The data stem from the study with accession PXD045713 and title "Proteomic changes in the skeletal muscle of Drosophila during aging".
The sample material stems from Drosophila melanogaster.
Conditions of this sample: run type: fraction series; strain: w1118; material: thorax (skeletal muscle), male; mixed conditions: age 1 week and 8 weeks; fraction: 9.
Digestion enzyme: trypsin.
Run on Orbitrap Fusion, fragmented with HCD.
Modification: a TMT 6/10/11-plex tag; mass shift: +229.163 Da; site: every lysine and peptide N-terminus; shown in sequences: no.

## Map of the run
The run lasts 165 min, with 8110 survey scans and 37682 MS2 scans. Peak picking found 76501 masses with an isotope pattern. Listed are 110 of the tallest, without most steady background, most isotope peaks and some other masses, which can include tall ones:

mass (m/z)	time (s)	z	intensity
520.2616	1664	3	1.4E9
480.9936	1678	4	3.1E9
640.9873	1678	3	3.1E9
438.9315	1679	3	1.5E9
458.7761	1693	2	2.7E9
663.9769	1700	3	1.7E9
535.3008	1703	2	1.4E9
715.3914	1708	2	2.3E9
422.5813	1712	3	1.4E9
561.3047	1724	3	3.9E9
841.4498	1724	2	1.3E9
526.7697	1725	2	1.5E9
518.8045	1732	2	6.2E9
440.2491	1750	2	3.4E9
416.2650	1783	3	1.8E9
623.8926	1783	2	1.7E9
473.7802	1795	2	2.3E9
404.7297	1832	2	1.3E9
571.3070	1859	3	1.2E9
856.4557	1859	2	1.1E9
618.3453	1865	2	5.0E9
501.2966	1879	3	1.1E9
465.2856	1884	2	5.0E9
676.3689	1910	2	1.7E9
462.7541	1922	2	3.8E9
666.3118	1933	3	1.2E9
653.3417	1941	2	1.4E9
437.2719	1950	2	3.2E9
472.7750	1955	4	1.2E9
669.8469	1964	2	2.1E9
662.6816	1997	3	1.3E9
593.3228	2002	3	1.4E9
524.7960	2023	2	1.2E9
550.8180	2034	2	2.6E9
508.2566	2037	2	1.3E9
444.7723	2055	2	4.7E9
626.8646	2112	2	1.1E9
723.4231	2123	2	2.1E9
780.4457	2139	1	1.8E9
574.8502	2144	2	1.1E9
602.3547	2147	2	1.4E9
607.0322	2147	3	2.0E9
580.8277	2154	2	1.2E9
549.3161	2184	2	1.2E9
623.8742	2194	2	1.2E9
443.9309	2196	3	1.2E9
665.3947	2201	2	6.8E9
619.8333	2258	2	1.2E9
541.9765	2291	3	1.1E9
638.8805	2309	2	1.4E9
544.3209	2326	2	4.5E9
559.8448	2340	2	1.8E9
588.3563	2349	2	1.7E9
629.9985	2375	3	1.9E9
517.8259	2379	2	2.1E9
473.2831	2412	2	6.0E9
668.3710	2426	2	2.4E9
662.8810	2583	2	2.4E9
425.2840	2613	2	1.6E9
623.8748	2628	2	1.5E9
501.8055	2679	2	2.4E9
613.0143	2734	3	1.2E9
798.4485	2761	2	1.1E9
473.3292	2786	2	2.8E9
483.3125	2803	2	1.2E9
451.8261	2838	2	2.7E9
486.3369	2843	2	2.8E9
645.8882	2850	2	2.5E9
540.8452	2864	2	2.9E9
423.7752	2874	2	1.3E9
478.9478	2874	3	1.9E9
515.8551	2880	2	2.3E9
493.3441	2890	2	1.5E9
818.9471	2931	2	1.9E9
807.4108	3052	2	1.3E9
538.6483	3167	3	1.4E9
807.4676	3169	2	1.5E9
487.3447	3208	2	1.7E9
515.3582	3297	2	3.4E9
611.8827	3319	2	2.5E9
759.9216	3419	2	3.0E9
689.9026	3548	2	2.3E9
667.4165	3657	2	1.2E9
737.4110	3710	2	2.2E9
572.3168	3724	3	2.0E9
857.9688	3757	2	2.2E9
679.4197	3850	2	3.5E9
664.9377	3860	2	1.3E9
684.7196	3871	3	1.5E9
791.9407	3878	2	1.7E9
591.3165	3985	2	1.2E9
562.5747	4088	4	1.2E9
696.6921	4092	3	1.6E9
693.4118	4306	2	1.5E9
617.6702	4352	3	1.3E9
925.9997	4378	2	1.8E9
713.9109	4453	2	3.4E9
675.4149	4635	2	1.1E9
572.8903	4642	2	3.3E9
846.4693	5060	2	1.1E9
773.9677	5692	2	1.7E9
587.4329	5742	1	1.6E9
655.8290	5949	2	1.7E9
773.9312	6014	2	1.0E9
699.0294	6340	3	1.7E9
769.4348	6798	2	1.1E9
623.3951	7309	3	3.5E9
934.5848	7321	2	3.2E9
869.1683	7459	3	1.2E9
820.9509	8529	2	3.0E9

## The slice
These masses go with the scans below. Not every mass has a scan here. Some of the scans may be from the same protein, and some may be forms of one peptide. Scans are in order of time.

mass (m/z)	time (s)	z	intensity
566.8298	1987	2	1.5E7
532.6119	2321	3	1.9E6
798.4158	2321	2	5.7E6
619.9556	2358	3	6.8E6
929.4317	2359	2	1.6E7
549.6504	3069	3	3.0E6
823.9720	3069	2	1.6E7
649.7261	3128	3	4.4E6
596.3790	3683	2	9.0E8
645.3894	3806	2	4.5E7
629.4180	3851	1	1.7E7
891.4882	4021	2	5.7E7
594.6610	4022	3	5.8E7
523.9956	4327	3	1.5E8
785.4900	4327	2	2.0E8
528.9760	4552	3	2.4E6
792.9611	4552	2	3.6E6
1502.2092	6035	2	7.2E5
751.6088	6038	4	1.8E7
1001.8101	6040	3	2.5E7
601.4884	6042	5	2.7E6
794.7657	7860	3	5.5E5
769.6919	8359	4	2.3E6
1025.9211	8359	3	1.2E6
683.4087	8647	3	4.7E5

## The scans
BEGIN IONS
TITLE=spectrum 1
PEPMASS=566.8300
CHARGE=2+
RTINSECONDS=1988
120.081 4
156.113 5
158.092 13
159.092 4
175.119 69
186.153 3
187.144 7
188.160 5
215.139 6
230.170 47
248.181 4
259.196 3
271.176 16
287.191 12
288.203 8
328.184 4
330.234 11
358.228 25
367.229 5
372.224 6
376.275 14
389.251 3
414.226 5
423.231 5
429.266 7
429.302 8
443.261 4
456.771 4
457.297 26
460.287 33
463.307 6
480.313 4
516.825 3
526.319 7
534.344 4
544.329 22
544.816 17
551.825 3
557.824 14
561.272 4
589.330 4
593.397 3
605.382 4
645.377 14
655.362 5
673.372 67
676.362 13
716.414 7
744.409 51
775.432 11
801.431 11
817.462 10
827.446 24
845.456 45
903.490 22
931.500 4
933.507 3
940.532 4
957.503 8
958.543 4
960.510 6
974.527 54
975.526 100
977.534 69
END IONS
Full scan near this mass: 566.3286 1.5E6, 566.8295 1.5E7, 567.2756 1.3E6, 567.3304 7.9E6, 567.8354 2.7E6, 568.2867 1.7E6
Top candidate: GAVSEATLR, almost certain
Source protein: Probable ATP-dependent RNA helicase pitchoune (pit, Q9VD51)
Fragment assignments: 158.092 (y1-NH3), 175.119 (y1), 187.144 (internal-TL-CO), 215.139 (internal-TL), 230.170 (whole tag), 259.196 (a1), 271.176 (y2-NH3), 287.191 (b1), 288.203 (y2), 330.234 (a2), 358.228 (b2), 372.224 (y3-NH3), 389.251 (y3), 429.302 (a3), 443.261 (y4-NH3), 457.297 (b3), 460.287 (y4), 526.319 (b4-H2O), 544.329 (b4), 557.824 (precursor-H2O++), 589.330 (y5), 645.377 (a5), 655.362 (b5-H2O), 673.372 (b5), 676.362 (y6), 716.414 (a6), 744.409 (b6), 775.432 (y7), 817.462 (a7), 827.446 (b7-H2O), 845.456 (b7), 940.532 (b8-H2O), 958.543 (b8)

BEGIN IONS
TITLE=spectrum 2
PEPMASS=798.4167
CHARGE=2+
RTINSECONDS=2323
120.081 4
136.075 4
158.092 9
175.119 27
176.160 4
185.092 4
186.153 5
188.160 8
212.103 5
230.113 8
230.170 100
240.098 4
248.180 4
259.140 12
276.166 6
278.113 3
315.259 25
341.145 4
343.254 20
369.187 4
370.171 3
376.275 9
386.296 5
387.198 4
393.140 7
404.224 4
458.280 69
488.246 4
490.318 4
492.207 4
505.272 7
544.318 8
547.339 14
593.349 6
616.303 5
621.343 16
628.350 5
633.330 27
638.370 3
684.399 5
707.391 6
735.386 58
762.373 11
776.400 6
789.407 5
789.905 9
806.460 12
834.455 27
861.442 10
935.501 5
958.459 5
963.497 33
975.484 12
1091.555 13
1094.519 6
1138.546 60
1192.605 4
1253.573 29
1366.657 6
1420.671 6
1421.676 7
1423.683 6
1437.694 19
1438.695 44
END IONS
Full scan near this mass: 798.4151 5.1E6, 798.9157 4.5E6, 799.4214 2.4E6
Top candidate: IDYNVEQTQTR, almost certain
Source protein: GH10149p (Syx16, Q86P91)
Fragment assignments: 136.075 (Y immonium), 158.092 (y1-NH3), 175.119 (y1), 212.103 (internal-QT-H2O), 230.113 (internal-QT), 230.170 (whole tag), 259.140 (y2-NH3), 276.166 (y2), 278.113 (internal-YN), 315.259 (a1), 343.254 (b1), 387.198 (y3-NH3), 393.140 (internal-DYN), 404.224 (y3), 458.280 (b2), 488.246 (y8++), 492.207 (internal-DYNV), 505.272 (y4), 593.349 (a3), 616.303 (y5-NH3), 621.343 (b3), 633.330 (y5), 707.391 (a4), 735.386 (b4), 762.373 (y6), 789.407 (precursor-H2O++), 789.905 (precursor-NH3++), 806.460 (a5), 834.455 (b5), 861.442 (y7), 935.501 (a6), 958.459 (y8-NH3), 963.497 (b6), 975.484 (y8), 1091.555 (b7), 1138.546 (y9), 1192.605 (b8), 1253.573 (y10)

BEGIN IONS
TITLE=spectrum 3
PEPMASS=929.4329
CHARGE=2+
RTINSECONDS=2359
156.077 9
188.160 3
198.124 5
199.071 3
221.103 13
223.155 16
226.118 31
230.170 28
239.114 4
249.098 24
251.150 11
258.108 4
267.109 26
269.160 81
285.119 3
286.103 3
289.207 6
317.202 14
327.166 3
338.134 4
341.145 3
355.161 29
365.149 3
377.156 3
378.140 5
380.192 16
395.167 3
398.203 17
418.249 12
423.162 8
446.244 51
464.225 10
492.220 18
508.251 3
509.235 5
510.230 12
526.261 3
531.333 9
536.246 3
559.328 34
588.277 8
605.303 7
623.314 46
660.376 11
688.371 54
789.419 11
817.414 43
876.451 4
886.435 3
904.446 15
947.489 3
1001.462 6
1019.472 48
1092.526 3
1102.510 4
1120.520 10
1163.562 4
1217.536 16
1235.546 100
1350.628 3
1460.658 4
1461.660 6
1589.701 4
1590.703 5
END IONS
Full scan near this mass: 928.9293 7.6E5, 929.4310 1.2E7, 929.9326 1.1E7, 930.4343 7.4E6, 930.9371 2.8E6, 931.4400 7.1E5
Top candidate: SELEESDTDPQEHI, almost certain
Source protein: Basigin, isoform J (Bsg, M9PCW5)
Fragment assignments: 198.124 (internal-PQ-CO), 226.118 (internal-PQ), 230.170 (whole tag), 239.114 (internal-EH-CO), 249.098 (internal-EH-H2O), 251.150 (y2-H2O), 258.108 (internal-QE), 267.109 (internal-EH), 269.160 (y2), 289.207 (a1), 317.202 (b1), 341.145 (internal-DPQ), 355.161 (internal-PQE), 377.156 (internal-QEH-H2O), 380.192 (y3-H2O), 395.167 (internal-QEH), 398.203 (y3), 418.249 (a2), 446.244 (b2), 492.220 (internal-PQEH), 508.251 (y4-H2O), 509.235 (y4-NH3), 526.261 (y4), 531.333 (a3), 559.328 (b3), 605.303 (y5-H2O), 623.314 (y5), 660.376 (a4), 688.371 (b4), 789.419 (a5), 817.414 (b5), 876.451 (a6), 886.435 (b6-H2O), 904.446 (b6), 1001.462 (b7-H2O), 1019.472 (b7), 1092.526 (a8), 1102.510 (b8-H2O), 1120.520 (b8), 1217.536 (b9-H2O), 1235.546 (b9), 1460.658 (b11), 1461.660 (b11 iso1), 1589.701 (b12), 1590.703 (b12 iso1)

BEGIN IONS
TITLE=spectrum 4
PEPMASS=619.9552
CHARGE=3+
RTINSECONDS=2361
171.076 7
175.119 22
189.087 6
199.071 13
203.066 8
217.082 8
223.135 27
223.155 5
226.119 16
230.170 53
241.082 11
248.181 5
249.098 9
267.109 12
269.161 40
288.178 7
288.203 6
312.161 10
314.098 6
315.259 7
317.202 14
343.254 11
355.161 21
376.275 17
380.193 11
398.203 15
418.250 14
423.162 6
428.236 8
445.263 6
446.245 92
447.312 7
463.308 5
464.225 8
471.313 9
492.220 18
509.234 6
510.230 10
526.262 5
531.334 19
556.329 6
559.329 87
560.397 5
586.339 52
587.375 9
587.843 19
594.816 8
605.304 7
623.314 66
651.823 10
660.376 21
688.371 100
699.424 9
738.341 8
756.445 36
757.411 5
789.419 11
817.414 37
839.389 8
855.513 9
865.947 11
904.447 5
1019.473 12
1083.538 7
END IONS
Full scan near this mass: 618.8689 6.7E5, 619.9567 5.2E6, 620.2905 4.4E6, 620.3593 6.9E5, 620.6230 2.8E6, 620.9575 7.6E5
Same neutral mass as scan 3, at another charge and at about the same time. Recurring here: that scan's b4, b5, b6, b7, y2, y3, y4 and y5.
Top candidate: SELEESDTDPQEHI, almost certain
Source protein: Basigin, isoform J (Bsg, M9PCW5)
Fragment assignments: 189.087 (internal-ES-CO), 199.071 (internal-ES-H2O), 203.066 (internal-SD), 217.082 (internal-ES), 226.119 (internal-PQ), 230.170 (whole tag), 249.098 (internal-EH-H2O), 267.109 (internal-EH), 269.161 (y2), 312.161 (y5++), 317.202 (b1), 355.161 (internal-PQE), 380.193 (y3-H2O), 398.203 (y3), 418.250 (a2), 428.236 (b2-H2O), 446.245 (b2), 492.220 (internal-PQEH), 509.234 (y4-NH3), 526.262 (y4), 531.334 (a3), 559.329 (b3), 605.304 (y5-H2O), 623.314 (y5), 660.376 (a4), 688.371 (b4), 738.341 (y6), 789.419 (a5), 817.414 (b5), 839.389 (y7), 904.447 (b6), 1019.473 (b7)

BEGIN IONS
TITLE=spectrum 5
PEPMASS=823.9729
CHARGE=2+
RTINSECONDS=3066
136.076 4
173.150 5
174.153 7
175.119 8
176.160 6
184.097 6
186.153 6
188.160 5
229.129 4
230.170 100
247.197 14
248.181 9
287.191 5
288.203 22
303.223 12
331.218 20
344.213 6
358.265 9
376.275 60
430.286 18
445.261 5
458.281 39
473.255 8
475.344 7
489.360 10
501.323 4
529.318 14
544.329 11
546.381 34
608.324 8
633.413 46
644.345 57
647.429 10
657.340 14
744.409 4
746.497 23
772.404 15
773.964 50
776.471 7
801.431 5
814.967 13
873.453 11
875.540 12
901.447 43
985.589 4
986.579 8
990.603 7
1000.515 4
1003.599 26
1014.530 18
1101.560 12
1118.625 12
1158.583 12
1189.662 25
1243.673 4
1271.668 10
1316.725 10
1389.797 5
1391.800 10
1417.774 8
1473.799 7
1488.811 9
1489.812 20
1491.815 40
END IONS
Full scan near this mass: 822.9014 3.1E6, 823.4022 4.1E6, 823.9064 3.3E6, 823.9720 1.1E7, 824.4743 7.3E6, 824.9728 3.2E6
Top candidate: TPNDTLETAVK, almost certain
Source protein: Rho GTPase activating protein at 19D, isoform D (RhoGAP19D, X2JEI9)
Fragment assignments: 230.170 (whole tag), 303.223 (a1), 331.218 (b1), 358.265 (y1-H2O), 376.275 (y1), 475.344 (y2), 546.381 (y3), 647.429 (y4), 657.340 (b4), 776.471 (y5), 814.967 (precursor-H2O++), 990.603 (y7), 1000.515 (b7), 1101.560 (b8), 1243.673 (a10), 1271.668 (b10), 1316.725 (y10)

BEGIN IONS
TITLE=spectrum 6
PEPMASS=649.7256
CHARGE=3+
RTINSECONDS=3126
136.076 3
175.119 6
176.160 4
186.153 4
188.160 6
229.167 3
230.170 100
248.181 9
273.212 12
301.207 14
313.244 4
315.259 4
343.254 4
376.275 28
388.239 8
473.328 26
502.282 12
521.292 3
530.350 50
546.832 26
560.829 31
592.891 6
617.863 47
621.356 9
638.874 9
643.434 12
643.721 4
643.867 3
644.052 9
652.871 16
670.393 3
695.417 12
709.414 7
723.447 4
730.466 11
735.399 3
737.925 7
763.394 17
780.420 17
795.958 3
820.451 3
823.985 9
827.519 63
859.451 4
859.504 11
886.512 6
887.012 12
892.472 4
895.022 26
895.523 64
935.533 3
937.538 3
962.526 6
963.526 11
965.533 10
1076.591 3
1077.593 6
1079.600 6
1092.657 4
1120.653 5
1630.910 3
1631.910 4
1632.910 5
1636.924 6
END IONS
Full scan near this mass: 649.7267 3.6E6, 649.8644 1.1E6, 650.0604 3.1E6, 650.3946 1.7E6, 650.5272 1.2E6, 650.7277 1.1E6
Top candidate: ASNFNKPSIGPK, almost certain
Source protein: Transgelin (Chd64, Q9VZI1)
Fragment assignments: 230.170 (whole tag), 273.212 (a1), 301.207 (b1), 376.275 (y1), 388.239 (b2), 473.328 (y2), 502.282 (b3), 530.350 (y3), 560.829 (b6++), 592.891 (y7++), 643.434 (y4), 643.721 (precursor-H2O+++), 643.867 (b8-H2O++), 644.052 (precursor-NH3+++), 652.871 (b8++), 709.414 (b9++), 723.447 (y9++), 730.466 (y5), 735.399 (a5), 737.925 (b10++), 763.394 (b5), 823.985 (y11++), 827.519 (y6), 1092.657 (a6), 1120.653 (b6)

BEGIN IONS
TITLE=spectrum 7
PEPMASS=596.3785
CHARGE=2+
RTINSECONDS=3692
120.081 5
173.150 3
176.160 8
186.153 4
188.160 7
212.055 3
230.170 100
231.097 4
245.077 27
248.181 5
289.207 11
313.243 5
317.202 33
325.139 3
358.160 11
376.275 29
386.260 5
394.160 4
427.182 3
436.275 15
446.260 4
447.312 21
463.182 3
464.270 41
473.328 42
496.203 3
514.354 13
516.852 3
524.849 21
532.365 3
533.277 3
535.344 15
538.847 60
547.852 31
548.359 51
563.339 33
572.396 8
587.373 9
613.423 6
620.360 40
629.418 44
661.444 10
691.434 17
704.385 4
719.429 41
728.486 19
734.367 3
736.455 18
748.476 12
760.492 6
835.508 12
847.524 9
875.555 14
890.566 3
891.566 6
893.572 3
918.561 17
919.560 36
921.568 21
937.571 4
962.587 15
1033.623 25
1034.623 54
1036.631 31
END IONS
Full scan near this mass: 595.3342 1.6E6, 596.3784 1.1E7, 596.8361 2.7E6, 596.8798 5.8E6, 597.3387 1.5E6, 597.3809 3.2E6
Top candidate: unassigned

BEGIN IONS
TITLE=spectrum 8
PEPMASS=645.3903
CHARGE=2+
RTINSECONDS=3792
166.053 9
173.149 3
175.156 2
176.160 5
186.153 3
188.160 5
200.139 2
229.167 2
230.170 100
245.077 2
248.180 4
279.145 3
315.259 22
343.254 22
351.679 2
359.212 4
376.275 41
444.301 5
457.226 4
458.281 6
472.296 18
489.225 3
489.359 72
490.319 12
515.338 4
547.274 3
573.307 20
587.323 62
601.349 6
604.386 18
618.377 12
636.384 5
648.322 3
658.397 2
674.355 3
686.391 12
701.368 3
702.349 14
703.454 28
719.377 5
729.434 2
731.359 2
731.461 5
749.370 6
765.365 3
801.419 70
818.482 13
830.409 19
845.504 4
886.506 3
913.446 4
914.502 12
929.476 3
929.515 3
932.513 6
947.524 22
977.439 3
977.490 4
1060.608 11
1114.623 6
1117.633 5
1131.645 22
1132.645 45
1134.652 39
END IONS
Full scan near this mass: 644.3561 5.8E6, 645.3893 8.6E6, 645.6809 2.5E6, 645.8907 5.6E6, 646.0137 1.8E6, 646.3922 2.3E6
Top candidate: IEDVDLK, almost certain
Source protein: LD03592p (Snap29, Q9W1I8)
Fragment assignments: 230.170 (whole tag), 245.077 (internal-ED), 315.259 (a1), 343.254 (b1), 376.275 (y1), 444.301 (a2), 472.296 (b2), 489.359 (y2), 587.323 (b3), 604.386 (y3), 636.384 (precursor-H2O++), 658.397 (a4), 686.391 (b4), 703.454 (y4), 801.419 (b5), 818.482 (y5), 886.506 (a6), 914.502 (b6), 929.515 (y6-H2O), 947.524 (y6)

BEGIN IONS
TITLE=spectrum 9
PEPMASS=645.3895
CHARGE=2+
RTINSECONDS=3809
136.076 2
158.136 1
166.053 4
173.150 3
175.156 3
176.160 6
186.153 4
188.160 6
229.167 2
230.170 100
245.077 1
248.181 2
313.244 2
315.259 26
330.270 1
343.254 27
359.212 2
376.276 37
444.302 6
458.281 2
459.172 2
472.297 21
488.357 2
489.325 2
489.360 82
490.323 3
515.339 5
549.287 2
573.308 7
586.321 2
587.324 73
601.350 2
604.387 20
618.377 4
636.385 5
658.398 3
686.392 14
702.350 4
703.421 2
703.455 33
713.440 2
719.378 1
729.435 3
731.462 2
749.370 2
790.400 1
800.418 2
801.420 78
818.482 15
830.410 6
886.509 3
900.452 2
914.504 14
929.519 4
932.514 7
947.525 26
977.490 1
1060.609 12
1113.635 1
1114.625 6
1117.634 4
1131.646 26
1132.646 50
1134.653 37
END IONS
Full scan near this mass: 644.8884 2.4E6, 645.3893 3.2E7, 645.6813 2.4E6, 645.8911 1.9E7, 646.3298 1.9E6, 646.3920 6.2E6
The same precursor as scan 8 and at about the same time. The peaks in common include that scan's b5, b6, y1, y2, y3, y4, y5 and y6.
Top candidate: IEDVDLK, almost certain
Source protein: LD03592p (Snap29, Q9W1I8)
Fragment assignments: 230.170 (whole tag), 245.077 (internal-ED), 315.259 (a1), 343.254 (b1), 376.276 (y1), 444.302 (a2), 459.172 (internal-EDVD), 472.297 (b2), 489.360 (y2), 587.324 (b3), 604.387 (y3), 636.385 (precursor-H2O++), 658.398 (a4), 686.392 (b4), 703.455 (y4), 801.420 (b5), 818.482 (y5), 886.509 (a6), 914.504 (b6), 929.519 (y6-H2O), 947.525 (y6)

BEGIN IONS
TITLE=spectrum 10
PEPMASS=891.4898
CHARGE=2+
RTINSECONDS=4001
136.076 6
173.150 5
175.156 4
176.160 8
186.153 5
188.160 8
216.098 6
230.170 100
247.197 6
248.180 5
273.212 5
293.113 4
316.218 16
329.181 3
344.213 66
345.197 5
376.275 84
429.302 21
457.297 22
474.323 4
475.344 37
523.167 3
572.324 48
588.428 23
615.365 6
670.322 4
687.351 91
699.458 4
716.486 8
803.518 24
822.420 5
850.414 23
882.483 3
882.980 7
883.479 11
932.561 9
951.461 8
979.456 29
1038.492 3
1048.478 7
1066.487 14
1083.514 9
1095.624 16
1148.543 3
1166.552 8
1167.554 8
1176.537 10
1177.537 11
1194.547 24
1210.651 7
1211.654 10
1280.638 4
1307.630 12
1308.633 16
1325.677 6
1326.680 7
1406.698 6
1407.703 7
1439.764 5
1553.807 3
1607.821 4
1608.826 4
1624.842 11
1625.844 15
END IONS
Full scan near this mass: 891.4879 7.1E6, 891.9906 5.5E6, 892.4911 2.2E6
Top candidate: NIDDYESQLVK, almost certain
Source protein: cAMP-dependent protein kinase type II regulatory subunit (Pka-R2, P81900)
Fragment assignments: 136.076 (Y immonium), 216.098 (internal-SQ), 230.170 (whole tag), 293.113 (internal-YE), 316.218 (a1), 329.181 (internal-SQL), 344.213 (b1), 376.275 (y1), 429.302 (a2), 457.297 (b2), 475.344 (y2), 523.167 (internal-DDYE), 572.324 (b3), 588.428 (y3), 670.322 (b4-NH3), 687.351 (b4), 699.458 (y4-NH3), 716.486 (y4), 803.518 (y5), 822.420 (a5), 850.414 (b5), 882.483 (precursor-H2O++), 882.980 (precursor-NH3++), 883.479 (precursor-NH3++ iso1), 932.561 (y6), 951.461 (a6), 979.456 (b6), 1038.492 (a7), 1048.478 (b7-H2O), 1066.487 (b7), 1095.624 (y7), 1166.552 (a8), 1167.554 (a8 iso1), 1176.537 (b8-H2O), 1177.537 (b8-H2O iso1), 1194.547 (b8), 1210.651 (y8), 1211.654 (y8 iso1), 1307.630 (b9), 1308.633 (b9 iso1), 1325.677 (y9), 1326.680 (y9 iso1), 1406.698 (b10), 1407.703 (b10 iso1)

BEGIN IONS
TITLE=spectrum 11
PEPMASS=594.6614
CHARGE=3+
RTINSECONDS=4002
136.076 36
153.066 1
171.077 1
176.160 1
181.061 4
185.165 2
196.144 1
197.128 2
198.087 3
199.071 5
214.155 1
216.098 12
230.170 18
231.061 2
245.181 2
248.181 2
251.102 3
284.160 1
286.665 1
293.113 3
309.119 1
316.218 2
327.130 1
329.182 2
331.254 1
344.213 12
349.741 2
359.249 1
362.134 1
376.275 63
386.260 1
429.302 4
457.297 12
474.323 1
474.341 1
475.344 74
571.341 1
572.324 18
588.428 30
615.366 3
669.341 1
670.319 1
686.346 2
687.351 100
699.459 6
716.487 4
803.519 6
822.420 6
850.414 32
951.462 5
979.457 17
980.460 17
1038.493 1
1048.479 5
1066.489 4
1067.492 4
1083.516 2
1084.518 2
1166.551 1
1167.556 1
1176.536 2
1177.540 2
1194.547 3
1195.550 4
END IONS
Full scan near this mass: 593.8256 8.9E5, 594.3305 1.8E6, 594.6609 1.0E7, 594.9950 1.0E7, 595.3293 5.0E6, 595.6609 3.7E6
Same neutral mass as scan 10, in a different charge state and at about the same time. Shared peaks include that scan's b6, b7, b8, y1, y2, y3, y4 and y5.
Top candidate: NIDDYESQLVK, almost certain
Source protein: cAMP-dependent protein kinase type II regulatory subunit (Pka-R2, P81900)
Fragment assignments: 136.076 (Y immonium), 198.087 (internal-SQ-H2O), 216.098 (internal-SQ), 230.170 (whole tag), 231.061 (internal-DD), 293.113 (internal-YE), 316.218 (a1), 329.182 (internal-SQL), 344.213 (b1), 359.249 (y1-NH3), 376.275 (y1), 429.302 (a2), 457.297 (b2), 475.344 (y2), 572.324 (b3), 588.428 (y3), 669.341 (b4-H2O), 670.319 (b4-NH3), 687.351 (b4), 699.459 (y4-NH3), 716.487 (y4), 803.519 (y5), 822.420 (a5), 850.414 (b5), 951.462 (a6), 979.457 (b6), 980.460 (b6 iso1), 1038.493 (a7), 1048.479 (b7-H2O), 1066.489 (b7), 1067.492 (b7 iso1), 1166.551 (a8), 1167.556 (a8 iso1), 1176.536 (b8-H2O), 1177.540 (b8-H2O iso1), 1194.547 (b8), 1195.550 (b8 iso1)

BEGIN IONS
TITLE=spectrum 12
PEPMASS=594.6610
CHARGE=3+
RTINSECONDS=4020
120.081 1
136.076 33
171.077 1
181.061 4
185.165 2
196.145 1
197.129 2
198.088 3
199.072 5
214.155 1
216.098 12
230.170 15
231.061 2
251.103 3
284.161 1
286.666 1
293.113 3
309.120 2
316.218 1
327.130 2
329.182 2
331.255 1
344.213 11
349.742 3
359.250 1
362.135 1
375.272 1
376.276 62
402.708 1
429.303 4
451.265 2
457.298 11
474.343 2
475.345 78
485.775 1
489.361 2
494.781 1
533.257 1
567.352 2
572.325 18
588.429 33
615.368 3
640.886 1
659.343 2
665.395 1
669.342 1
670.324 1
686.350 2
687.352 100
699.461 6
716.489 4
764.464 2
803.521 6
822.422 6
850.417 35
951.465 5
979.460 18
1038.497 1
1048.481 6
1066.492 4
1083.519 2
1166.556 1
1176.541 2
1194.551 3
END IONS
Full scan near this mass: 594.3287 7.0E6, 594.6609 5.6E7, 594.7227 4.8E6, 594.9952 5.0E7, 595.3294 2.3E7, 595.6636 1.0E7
Same precursor as scan 11 and at about the same time. Recurring here: scan 11's b6, b7, b8, y1, y2, y3, y4 and y5.
Top candidate: NIDDYESQLVK, almost certain
Source protein: cAMP-dependent protein kinase type II regulatory subunit (Pka-R2, P81900)
Fragment assignments: 136.076 (Y immonium), 198.088 (internal-SQ-H2O), 216.098 (internal-SQ), 230.170 (whole tag), 231.061 (internal-DD), 293.113 (internal-YE), 316.218 (a1), 329.182 (internal-SQL), 344.213 (b1), 359.250 (y1-NH3), 376.276 (y1), 429.303 (a2), 457.298 (b2), 475.345 (y2), 572.325 (b3), 588.429 (y3), 669.342 (b4-H2O), 670.324 (b4-NH3), 687.352 (b4), 699.461 (y4-NH3), 716.489 (y4), 803.521 (y5), 822.422 (a5), 850.417 (b5), 951.465 (a6), 979.460 (b6), 1038.497 (a7), 1048.481 (b7-H2O), 1066.492 (b7), 1166.556 (a8), 1176.541 (b8-H2O), 1194.551 (b8)

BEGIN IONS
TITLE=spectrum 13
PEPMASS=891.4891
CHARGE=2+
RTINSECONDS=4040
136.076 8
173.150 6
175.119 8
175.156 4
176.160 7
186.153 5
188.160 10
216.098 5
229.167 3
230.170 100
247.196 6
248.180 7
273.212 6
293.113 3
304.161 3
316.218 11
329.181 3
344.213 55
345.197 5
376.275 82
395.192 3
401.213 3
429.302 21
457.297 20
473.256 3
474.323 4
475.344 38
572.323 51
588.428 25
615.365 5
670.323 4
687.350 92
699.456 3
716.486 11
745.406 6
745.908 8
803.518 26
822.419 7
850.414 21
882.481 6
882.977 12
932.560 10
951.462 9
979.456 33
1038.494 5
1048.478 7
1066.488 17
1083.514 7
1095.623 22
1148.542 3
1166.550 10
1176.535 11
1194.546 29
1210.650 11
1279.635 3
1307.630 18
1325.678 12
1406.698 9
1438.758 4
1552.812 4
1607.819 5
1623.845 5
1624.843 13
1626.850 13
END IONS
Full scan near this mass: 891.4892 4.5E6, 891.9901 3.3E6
Same neutral mass as scan 11, at another charge. The peaks in common include that scan's b6, b7, b8, y1, y2, y3, y4 and y5.
Top candidate: NIDDYESQLVK, almost certain
Source protein: cAMP-dependent protein kinase type II regulatory subunit (Pka-R2, P81900)
Fragment assignments: 136.076 (Y immonium), 216.098 (internal-SQ), 230.170 (whole tag), 293.113 (internal-YE), 316.218 (a1), 329.181 (internal-SQL), 344.213 (b1), 376.275 (y1), 429.302 (a2), 457.297 (b2), 475.344 (y2), 572.323 (b3), 588.428 (y3), 670.323 (b4-NH3), 687.350 (b4), 699.456 (y4-NH3), 716.486 (y4), 803.518 (y5), 822.419 (a5), 850.414 (b5), 882.481 (precursor-H2O++), 882.977 (precursor-NH3++), 932.560 (y6), 951.462 (a6), 979.456 (b6), 1038.494 (a7), 1048.478 (b7-H2O), 1066.488 (b7), 1095.623 (y7), 1166.550 (a8), 1176.535 (b8-H2O), 1194.546 (b8), 1210.650 (y8), 1279.635 (a9), 1307.630 (b9), 1325.678 (y9), 1406.698 (b10), 1438.758 (y10)

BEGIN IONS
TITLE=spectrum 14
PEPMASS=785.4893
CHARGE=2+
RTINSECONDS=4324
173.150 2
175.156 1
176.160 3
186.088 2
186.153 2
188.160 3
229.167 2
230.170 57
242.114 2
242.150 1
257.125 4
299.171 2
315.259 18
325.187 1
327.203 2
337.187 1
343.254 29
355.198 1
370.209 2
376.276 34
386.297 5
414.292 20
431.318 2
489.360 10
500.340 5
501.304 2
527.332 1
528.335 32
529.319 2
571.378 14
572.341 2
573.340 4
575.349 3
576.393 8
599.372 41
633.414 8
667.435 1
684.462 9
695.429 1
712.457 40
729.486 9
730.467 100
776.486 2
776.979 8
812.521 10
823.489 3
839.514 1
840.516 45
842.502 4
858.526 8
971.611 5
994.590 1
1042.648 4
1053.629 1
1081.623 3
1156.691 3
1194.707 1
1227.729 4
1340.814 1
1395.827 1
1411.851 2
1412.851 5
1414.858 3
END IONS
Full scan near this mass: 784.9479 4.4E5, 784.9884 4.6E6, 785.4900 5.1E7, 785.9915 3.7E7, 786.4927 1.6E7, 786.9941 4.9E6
Top candidate: LANALQPGSIK, almost certain
Source protein: Transgelin (Chd64, Q9VZI1)
Fragment assignments: 186.088 (internal-AN), 230.170 (whole tag), 242.114 (internal-PGS), 242.150 (internal-LQ), 257.125 (internal-ANA), 299.171 (internal-NAL), 315.259 (a1), 343.254 (b1), 355.198 (internal-PGSI), 370.209 (internal-ANAL), 376.276 (y1), 386.297 (a2), 414.292 (b2), 489.360 (y2), 500.340 (a3), 528.335 (b3), 571.378 (a4), 576.393 (y3), 599.372 (b4), 633.414 (y4), 684.462 (a5), 695.429 (b5-NH3), 712.457 (b5), 730.467 (y5), 776.486 (precursor-H2O++), 776.979 (precursor-NH3++), 812.521 (a6), 823.489 (b6-NH3), 840.516 (b6), 858.526 (y6), 971.611 (y7), 994.590 (b8), 1042.648 (y8), 1053.629 (a9), 1081.623 (b9), 1156.691 (y9), 1194.707 (b10), 1227.729 (y10)

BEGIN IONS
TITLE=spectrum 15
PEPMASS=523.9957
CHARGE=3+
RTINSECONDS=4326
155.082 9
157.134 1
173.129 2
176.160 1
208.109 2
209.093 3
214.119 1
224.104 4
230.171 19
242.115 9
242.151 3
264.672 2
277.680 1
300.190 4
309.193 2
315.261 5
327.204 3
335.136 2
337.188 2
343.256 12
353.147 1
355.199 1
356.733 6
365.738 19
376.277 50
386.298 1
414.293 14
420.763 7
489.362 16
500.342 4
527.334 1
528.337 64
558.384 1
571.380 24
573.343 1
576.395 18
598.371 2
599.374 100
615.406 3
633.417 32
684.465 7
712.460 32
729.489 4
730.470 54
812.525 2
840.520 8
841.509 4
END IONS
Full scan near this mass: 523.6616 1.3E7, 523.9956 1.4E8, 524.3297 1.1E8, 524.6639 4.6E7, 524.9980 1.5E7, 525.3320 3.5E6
The same neutral mass as scan 14, at another charge and at about the same time. The peaks in common include scan 14's b4, b5, b6, y1, y2, y3, y4 and y5.
Top candidate: LANALQPGSIK, almost certain
Source protein: Transgelin (Chd64, Q9VZI1)
Fragment assignments: 155.082 (internal-PG), 224.104 (internal-PGS-H2O), 230.171 (whole tag), 242.115 (internal-PGS), 242.151 (internal-LQ), 315.261 (a1), 343.256 (b1), 355.199 (internal-PGSI), 356.733 (y5-H2O++), 365.738 (y5++), 376.277 (y1), 386.298 (a2), 414.293 (b2), 420.763 (y6-H2O++), 489.362 (y2), 500.342 (a3), 528.337 (b3), 558.384 (y3-H2O), 571.380 (a4), 576.395 (y3), 599.374 (b4), 615.406 (y4-H2O), 633.417 (y4), 684.465 (a5), 712.460 (b5), 730.470 (y5), 812.525 (a6), 840.520 (b6), 841.509 (y6-NH3)

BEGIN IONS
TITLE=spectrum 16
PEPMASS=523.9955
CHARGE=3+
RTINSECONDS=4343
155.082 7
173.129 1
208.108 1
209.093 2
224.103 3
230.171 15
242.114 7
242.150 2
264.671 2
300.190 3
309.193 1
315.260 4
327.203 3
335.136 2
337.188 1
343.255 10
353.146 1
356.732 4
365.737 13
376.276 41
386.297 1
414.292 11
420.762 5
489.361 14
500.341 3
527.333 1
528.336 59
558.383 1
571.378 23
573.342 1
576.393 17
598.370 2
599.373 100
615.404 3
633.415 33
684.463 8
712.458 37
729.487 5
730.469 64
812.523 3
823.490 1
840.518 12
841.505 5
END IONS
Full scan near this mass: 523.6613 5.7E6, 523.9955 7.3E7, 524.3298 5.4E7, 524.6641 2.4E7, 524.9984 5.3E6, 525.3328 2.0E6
The same precursor as scan 15 and at about the same time. Shared peaks include that scan's b5, b6, y1, y2, y3, y4, y5 and y5++.
Top candidate: LANALQPGSIK, almost certain
Source protein: Transgelin (Chd64, Q9VZI1)
Fragment assignments: 155.082 (internal-PG), 224.103 (internal-PGS-H2O), 230.171 (whole tag), 242.114 (internal-PGS), 242.150 (internal-LQ), 315.260 (a1), 343.255 (b1), 356.732 (y5-H2O++), 365.737 (y5++), 376.276 (y1), 386.297 (a2), 414.292 (b2), 420.762 (y6-H2O++), 489.361 (y2), 500.341 (a3), 528.336 (b3), 558.383 (y3-H2O), 571.378 (a4), 576.393 (y3), 599.373 (b4), 615.404 (y4-H2O), 633.415 (y4), 684.463 (a5), 712.458 (b5), 730.469 (y5), 812.523 (a6), 823.490 (b6-NH3), 840.518 (b6), 841.505 (y6-NH3)

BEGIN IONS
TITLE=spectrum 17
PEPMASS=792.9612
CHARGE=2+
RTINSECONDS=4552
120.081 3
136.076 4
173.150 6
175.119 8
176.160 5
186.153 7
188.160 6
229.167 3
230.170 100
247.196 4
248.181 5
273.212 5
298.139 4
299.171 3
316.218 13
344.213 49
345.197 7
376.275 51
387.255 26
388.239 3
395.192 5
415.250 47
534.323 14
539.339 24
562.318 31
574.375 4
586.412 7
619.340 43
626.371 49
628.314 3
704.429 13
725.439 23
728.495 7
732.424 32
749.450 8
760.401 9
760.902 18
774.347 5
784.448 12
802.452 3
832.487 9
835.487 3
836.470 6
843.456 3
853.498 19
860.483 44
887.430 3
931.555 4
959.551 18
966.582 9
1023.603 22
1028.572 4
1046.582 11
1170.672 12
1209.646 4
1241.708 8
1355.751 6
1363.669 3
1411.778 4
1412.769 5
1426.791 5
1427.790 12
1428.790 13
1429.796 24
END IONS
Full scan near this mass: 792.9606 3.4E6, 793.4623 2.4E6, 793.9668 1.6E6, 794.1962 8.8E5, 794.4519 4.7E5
Top candidate: NAFGLQVSYK, almost certain
Source protein: Large ribosomal subunit protein uL29m (mRpL47, Q8T3V6)
Fragment assignments: 120.081 (F immonium), 136.076 (Y immonium), 230.170 (whole tag), 299.171 (internal-GLQ), 316.218 (a1), 344.213 (b1), 376.275 (y1), 387.255 (a2), 415.250 (b2), 534.323 (a3), 539.339 (y2), 562.318 (b3), 619.340 (b4), 626.371 (y3), 704.429 (a5), 725.439 (y4), 732.424 (b5), 784.448 (precursor-NH3++), 832.487 (a6), 835.487 (y5-H2O), 836.470 (y5-NH3), 843.456 (b6-NH3), 853.498 (y5), 860.483 (b6), 931.555 (a7), 959.551 (b7), 966.582 (y6), 1023.603 (y7), 1028.572 (b8-H2O), 1046.582 (b8), 1170.672 (y8), 1209.646 (b9), 1241.708 (y9)

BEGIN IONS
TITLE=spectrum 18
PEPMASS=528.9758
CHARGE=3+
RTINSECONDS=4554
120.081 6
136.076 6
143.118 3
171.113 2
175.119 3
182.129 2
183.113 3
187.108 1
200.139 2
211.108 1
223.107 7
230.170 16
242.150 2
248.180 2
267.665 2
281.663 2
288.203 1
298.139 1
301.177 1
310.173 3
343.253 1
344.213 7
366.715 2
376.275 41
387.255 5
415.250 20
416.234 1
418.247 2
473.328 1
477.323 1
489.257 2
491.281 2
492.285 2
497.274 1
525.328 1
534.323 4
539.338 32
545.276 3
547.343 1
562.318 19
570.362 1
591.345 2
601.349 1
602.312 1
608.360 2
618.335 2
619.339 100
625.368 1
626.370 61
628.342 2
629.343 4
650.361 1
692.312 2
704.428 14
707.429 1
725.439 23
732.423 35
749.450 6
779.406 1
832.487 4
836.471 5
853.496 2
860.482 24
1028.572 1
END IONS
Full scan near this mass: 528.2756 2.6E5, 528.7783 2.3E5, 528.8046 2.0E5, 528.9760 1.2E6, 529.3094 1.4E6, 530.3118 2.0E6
The same neutral mass as scan 17, in a different charge state and at about the same time. Recurring here: scan 17's b4, b5, b6, y1, y2, y3, y4 and y5.
Top candidate: NAFGLQVSYK, almost certain
Source protein: Large ribosomal subunit protein uL29m (mRpL47, Q8T3V6)
Fragment assignments: 120.081 (F immonium), 136.076 (Y immonium), 143.118 (internal-GL-CO), 171.113 (internal-GL), 187.108 (internal-VS), 230.170 (whole tag), 242.150 (internal-LQ), 344.213 (b1), 376.275 (y1), 387.255 (a2), 415.250 (b2), 418.247 (y5-H2O++), 534.323 (a3), 539.338 (y2), 562.318 (b3), 591.345 (a4), 602.312 (b4-NH3), 608.360 (y3-H2O), 619.339 (b4), 626.370 (y3), 704.428 (a5), 707.429 (y4-H2O), 725.439 (y4), 732.423 (b5), 832.487 (a6), 836.471 (y5-NH3), 853.496 (y5), 860.482 (b6), 1028.572 (b8-H2O)

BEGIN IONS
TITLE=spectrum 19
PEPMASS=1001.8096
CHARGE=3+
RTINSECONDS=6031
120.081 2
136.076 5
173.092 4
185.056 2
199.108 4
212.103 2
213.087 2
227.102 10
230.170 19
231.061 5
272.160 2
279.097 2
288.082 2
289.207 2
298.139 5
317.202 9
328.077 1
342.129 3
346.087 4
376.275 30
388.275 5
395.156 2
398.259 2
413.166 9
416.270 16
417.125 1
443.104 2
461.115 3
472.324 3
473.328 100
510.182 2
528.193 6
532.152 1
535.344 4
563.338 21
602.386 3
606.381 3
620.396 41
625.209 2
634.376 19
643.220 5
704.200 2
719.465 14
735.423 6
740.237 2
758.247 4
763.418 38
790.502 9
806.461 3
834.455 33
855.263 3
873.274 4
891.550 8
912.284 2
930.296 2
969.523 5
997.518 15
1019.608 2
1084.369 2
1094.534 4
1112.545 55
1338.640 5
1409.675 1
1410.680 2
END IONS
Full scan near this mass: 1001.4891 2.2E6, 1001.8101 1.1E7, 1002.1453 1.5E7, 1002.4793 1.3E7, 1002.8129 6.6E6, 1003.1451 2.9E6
Top candidate: SVFAEAYDPEADDDDDGATAVFPK, almost certain
Source protein: cAMP-dependent protein kinase type II regulatory subunit (Pka-R2, P81900)
Fragment assignments: 120.081 (F immonium), 136.076 (Y immonium), 173.092 (internal-AT), 199.108 (internal-PE-CO), 213.087 (internal-DP), 227.102 (internal-PE), 230.170 (whole tag), 231.061 (internal-DD), 272.160 (internal-TAV), 279.097 (internal-YD), 288.082 (internal-DDG), 289.207 (a1), 298.139 (internal-PEA), 317.202 (b1), 342.129 (internal-DPE), 346.087 (internal-DDD), 376.275 (y1), 388.275 (a2), 398.259 (b2-H2O), 413.166 (internal-DPEA), 416.270 (b2), 417.125 (internal-ADDD), 461.115 (internal-DDDD), 473.328 (y2), 528.193 (internal-PEADD), 535.344 (a3), 563.338 (b3), 602.386 (y3-H2O), 606.381 (a4), 620.396 (y3), 634.376 (b4), 643.220 (internal-PEADDD), 719.465 (y4), 735.423 (a5), 763.418 (b5), 790.502 (y5), 806.461 (a6), 834.455 (b6), 891.550 (y6), 969.523 (a7), 997.518 (b7), 1019.608 (y8), 1094.534 (b8-H2O), 1112.545 (b8), 1338.640 (b10), 1409.675 (b11), 1410.680 (b11 iso1)

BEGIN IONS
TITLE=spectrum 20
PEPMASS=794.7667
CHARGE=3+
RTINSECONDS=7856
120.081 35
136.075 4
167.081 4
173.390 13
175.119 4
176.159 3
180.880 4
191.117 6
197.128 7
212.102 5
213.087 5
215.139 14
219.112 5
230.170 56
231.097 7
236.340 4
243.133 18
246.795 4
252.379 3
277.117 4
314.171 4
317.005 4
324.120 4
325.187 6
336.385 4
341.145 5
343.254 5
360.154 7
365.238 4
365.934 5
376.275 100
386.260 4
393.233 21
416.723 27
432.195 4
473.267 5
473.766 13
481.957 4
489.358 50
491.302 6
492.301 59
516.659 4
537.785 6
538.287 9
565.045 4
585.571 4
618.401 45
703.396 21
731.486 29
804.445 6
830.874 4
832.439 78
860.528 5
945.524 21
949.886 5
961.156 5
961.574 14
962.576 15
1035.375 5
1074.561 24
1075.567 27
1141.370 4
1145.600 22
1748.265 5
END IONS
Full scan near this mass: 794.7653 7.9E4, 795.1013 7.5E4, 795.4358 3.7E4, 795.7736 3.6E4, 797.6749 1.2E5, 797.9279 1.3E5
Top candidate: YVPNELEAFETEIEIK, almost certain
Source protein: Rho GTPase activating protein at 19D, isoform D (RhoGAP19D, X2JEI9)
Fragment assignments: 120.081 (F immonium), 136.075 (Y immonium), 191.117 (internal-AF-CO), 197.128 (internal-VP), 212.102 (internal-PN), 213.087 (internal-ET-H2O), 215.139 (internal-EL-CO), 219.112 (internal-AF), 230.170 (whole tag), 231.097 (internal-ET), 243.133 (internal-EL), 277.117 (internal-FE), 314.171 (internal-LEA), 341.145 (internal-PNE), 365.238 (a1), 376.275 (y1), 393.233 (b1), 489.358 (y2), 492.301 (b2), 618.401 (y3), 703.396 (b4), 731.486 (y4), 804.445 (a5), 832.439 (b5), 860.528 (y5), 945.524 (b6), 961.574 (y6), 962.576 (y6 iso1), 1074.561 (b7), 1075.567 (b7 iso1), 1145.600 (b8)

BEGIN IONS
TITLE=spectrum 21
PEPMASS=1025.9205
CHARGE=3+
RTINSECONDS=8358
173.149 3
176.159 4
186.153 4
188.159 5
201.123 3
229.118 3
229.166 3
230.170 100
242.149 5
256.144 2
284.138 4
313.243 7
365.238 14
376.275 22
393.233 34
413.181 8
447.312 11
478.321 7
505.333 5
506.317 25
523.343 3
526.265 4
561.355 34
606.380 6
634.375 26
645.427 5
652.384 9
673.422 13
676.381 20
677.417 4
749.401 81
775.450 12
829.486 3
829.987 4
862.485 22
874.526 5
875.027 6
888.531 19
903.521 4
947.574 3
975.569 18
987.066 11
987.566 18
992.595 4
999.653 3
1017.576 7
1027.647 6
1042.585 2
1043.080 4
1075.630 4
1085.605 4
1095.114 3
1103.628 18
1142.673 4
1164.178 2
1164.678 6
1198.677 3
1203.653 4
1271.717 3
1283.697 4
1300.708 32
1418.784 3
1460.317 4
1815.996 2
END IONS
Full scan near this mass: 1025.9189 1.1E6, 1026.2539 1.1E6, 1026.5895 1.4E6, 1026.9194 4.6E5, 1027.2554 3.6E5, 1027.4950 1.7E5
Top candidate: YLQDLLQPAFKPWELVDNAK, almost certain
Source protein: AT02348p (UQCR-C2, Q9VV75)
Fragment assignments: 201.123 (internal-DL-CO), 229.118 (internal-DL), 230.170 (whole tag), 242.149 (internal-LQ), 256.144 (internal-PW-CO), 284.138 (internal-PW), 365.238 (a1), 376.275 (y1), 393.233 (b1), 413.181 (internal-PWE), 447.312 (y2), 478.321 (a2), 505.333 (internal-FK), 506.317 (b2), 526.265 (internal-PWEL), 561.355 (y3), 606.380 (a3), 634.375 (b3), 673.422 (internal-PAFK), 676.381 (y4), 749.401 (b4), 775.450 (y5), 829.486 (y10++), 829.987 (y10++ iso1), 862.485 (b5), 888.531 (y6), 947.574 (a6), 975.569 (b6), 987.066 (y13++), 987.566 (y13++ iso1), 1017.576 (y7), 1042.585 (y14-NH3++), 1043.080 (y14-NH3++ iso1), 1075.630 (a7), 1103.628 (b7), 1164.178 (y16++), 1164.678 (y16++ iso1), 1203.653 (y8), 1271.717 (b9), 1300.708 (y9), 1418.784 (b10)

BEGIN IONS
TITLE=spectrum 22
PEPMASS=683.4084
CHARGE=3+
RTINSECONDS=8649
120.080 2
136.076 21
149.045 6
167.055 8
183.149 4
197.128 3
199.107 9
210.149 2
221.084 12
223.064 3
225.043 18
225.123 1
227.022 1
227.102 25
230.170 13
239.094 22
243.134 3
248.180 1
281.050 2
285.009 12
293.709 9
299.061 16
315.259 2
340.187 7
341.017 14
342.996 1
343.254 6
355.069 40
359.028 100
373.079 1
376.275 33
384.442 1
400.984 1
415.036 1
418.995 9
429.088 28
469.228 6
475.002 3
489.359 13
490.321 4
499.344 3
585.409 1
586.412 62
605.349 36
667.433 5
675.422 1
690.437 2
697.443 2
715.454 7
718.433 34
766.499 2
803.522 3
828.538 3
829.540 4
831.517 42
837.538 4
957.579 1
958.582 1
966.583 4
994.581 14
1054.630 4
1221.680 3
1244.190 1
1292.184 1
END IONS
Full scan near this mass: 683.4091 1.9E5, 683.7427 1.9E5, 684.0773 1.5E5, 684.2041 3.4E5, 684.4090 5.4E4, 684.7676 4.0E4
Top candidate: LFDLLYPELEPLK, almost certain
Source protein: Mediator of RNA polymerase II transcription subunit 23 (MED23, Q9W1X7)
Fragment assignments: 120.080 (F immonium), 136.076 (Y immonium), 199.107 (internal-PE-CO), 225.123 (internal-EL-H2O), 227.102 (internal-PE), 230.170 (whole tag), 243.134 (internal-EL), 293.709 (y3++), 315.259 (a1), 340.187 (internal-PEL), 343.254 (b1), 376.275 (y1), 469.228 (internal-PELE), 489.359 (y2), 490.321 (b2), 586.412 (y3), 605.349 (b3), 690.437 (a4), 697.443 (y4-H2O), 715.454 (y4), 718.433 (b4), 803.522 (a5), 828.538 (y5), 831.517 (b5), 957.579 (y6), 966.583 (a6), 994.581 (b6), 1054.630 (y7)

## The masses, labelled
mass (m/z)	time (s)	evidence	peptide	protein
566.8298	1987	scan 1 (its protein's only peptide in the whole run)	GAVSEATLR	pit (rests on one peptide)
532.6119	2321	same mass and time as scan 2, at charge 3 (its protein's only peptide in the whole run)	IDYNVEQTQTR	Syx16 (rests on one peptide)
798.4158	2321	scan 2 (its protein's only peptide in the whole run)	IDYNVEQTQTR	Syx16 (rests on one peptide)
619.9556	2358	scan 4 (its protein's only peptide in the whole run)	SELEESDTDPQEHI	Bsg (rests on one peptide)
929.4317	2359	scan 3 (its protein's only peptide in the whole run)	SELEESDTDPQEHI	Bsg (rests on one peptide)
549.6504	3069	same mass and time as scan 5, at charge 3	TPNDTLETAVK	RhoGAP19D
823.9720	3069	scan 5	TPNDTLETAVK	RhoGAP19D
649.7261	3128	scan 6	ASNFNKPSIGPK	Chd64
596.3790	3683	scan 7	unassigned	-
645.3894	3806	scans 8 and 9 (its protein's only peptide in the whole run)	IEDVDLK	Snap29 (rests on one peptide)
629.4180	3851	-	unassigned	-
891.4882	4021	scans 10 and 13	NIDDYESQLVK	Pka-R2
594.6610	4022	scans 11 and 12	NIDDYESQLVK	Pka-R2
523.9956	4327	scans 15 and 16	LANALQPGSIK	Chd64
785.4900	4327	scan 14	LANALQPGSIK	Chd64
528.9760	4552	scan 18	NAFGLQVSYK	mRpL47
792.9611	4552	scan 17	NAFGLQVSYK	mRpL47
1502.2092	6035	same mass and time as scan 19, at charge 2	SVFAEAYDPEADDDDDGATAVFPK	Pka-R2
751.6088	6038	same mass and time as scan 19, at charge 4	SVFAEAYDPEADDDDDGATAVFPK	Pka-R2
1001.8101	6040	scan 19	SVFAEAYDPEADDDDDGATAVFPK	Pka-R2
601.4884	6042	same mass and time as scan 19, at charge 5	SVFAEAYDPEADDDDDGATAVFPK	Pka-R2
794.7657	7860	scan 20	YVPNELEAFETEIEIK	RhoGAP19D
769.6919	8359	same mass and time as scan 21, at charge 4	YLQDLLQPAFKPWELVDNAK	UQCR-C2
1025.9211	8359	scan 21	YLQDLLQPAFKPWELVDNAK	UQCR-C2
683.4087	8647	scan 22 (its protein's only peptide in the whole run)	LFDLLYPELEPLK	MED23 (rests on one peptide)

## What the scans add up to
- Scans 5 and 20: 2 peptides of Rho GTPase activating protein at 19D, isoform D (RhoGAP19D, X2JEI9). These scans cover residues 918-933 and 1387-1397 of its 2206 residues.
- Scans 6, 14, 15 and 16: 2 peptides of Transgelin (Chd64, Q9VZI1). These scans cover residues 65-75 and 133-144 of its 188 residues.
- Scans 10, 11, 12, 13 and 19: 2 peptides of cAMP-dependent protein kinase type II regulatory subunit (Pka-R2, P81900). These scans cover residues 84-107 and 355-365 of its 377 residues.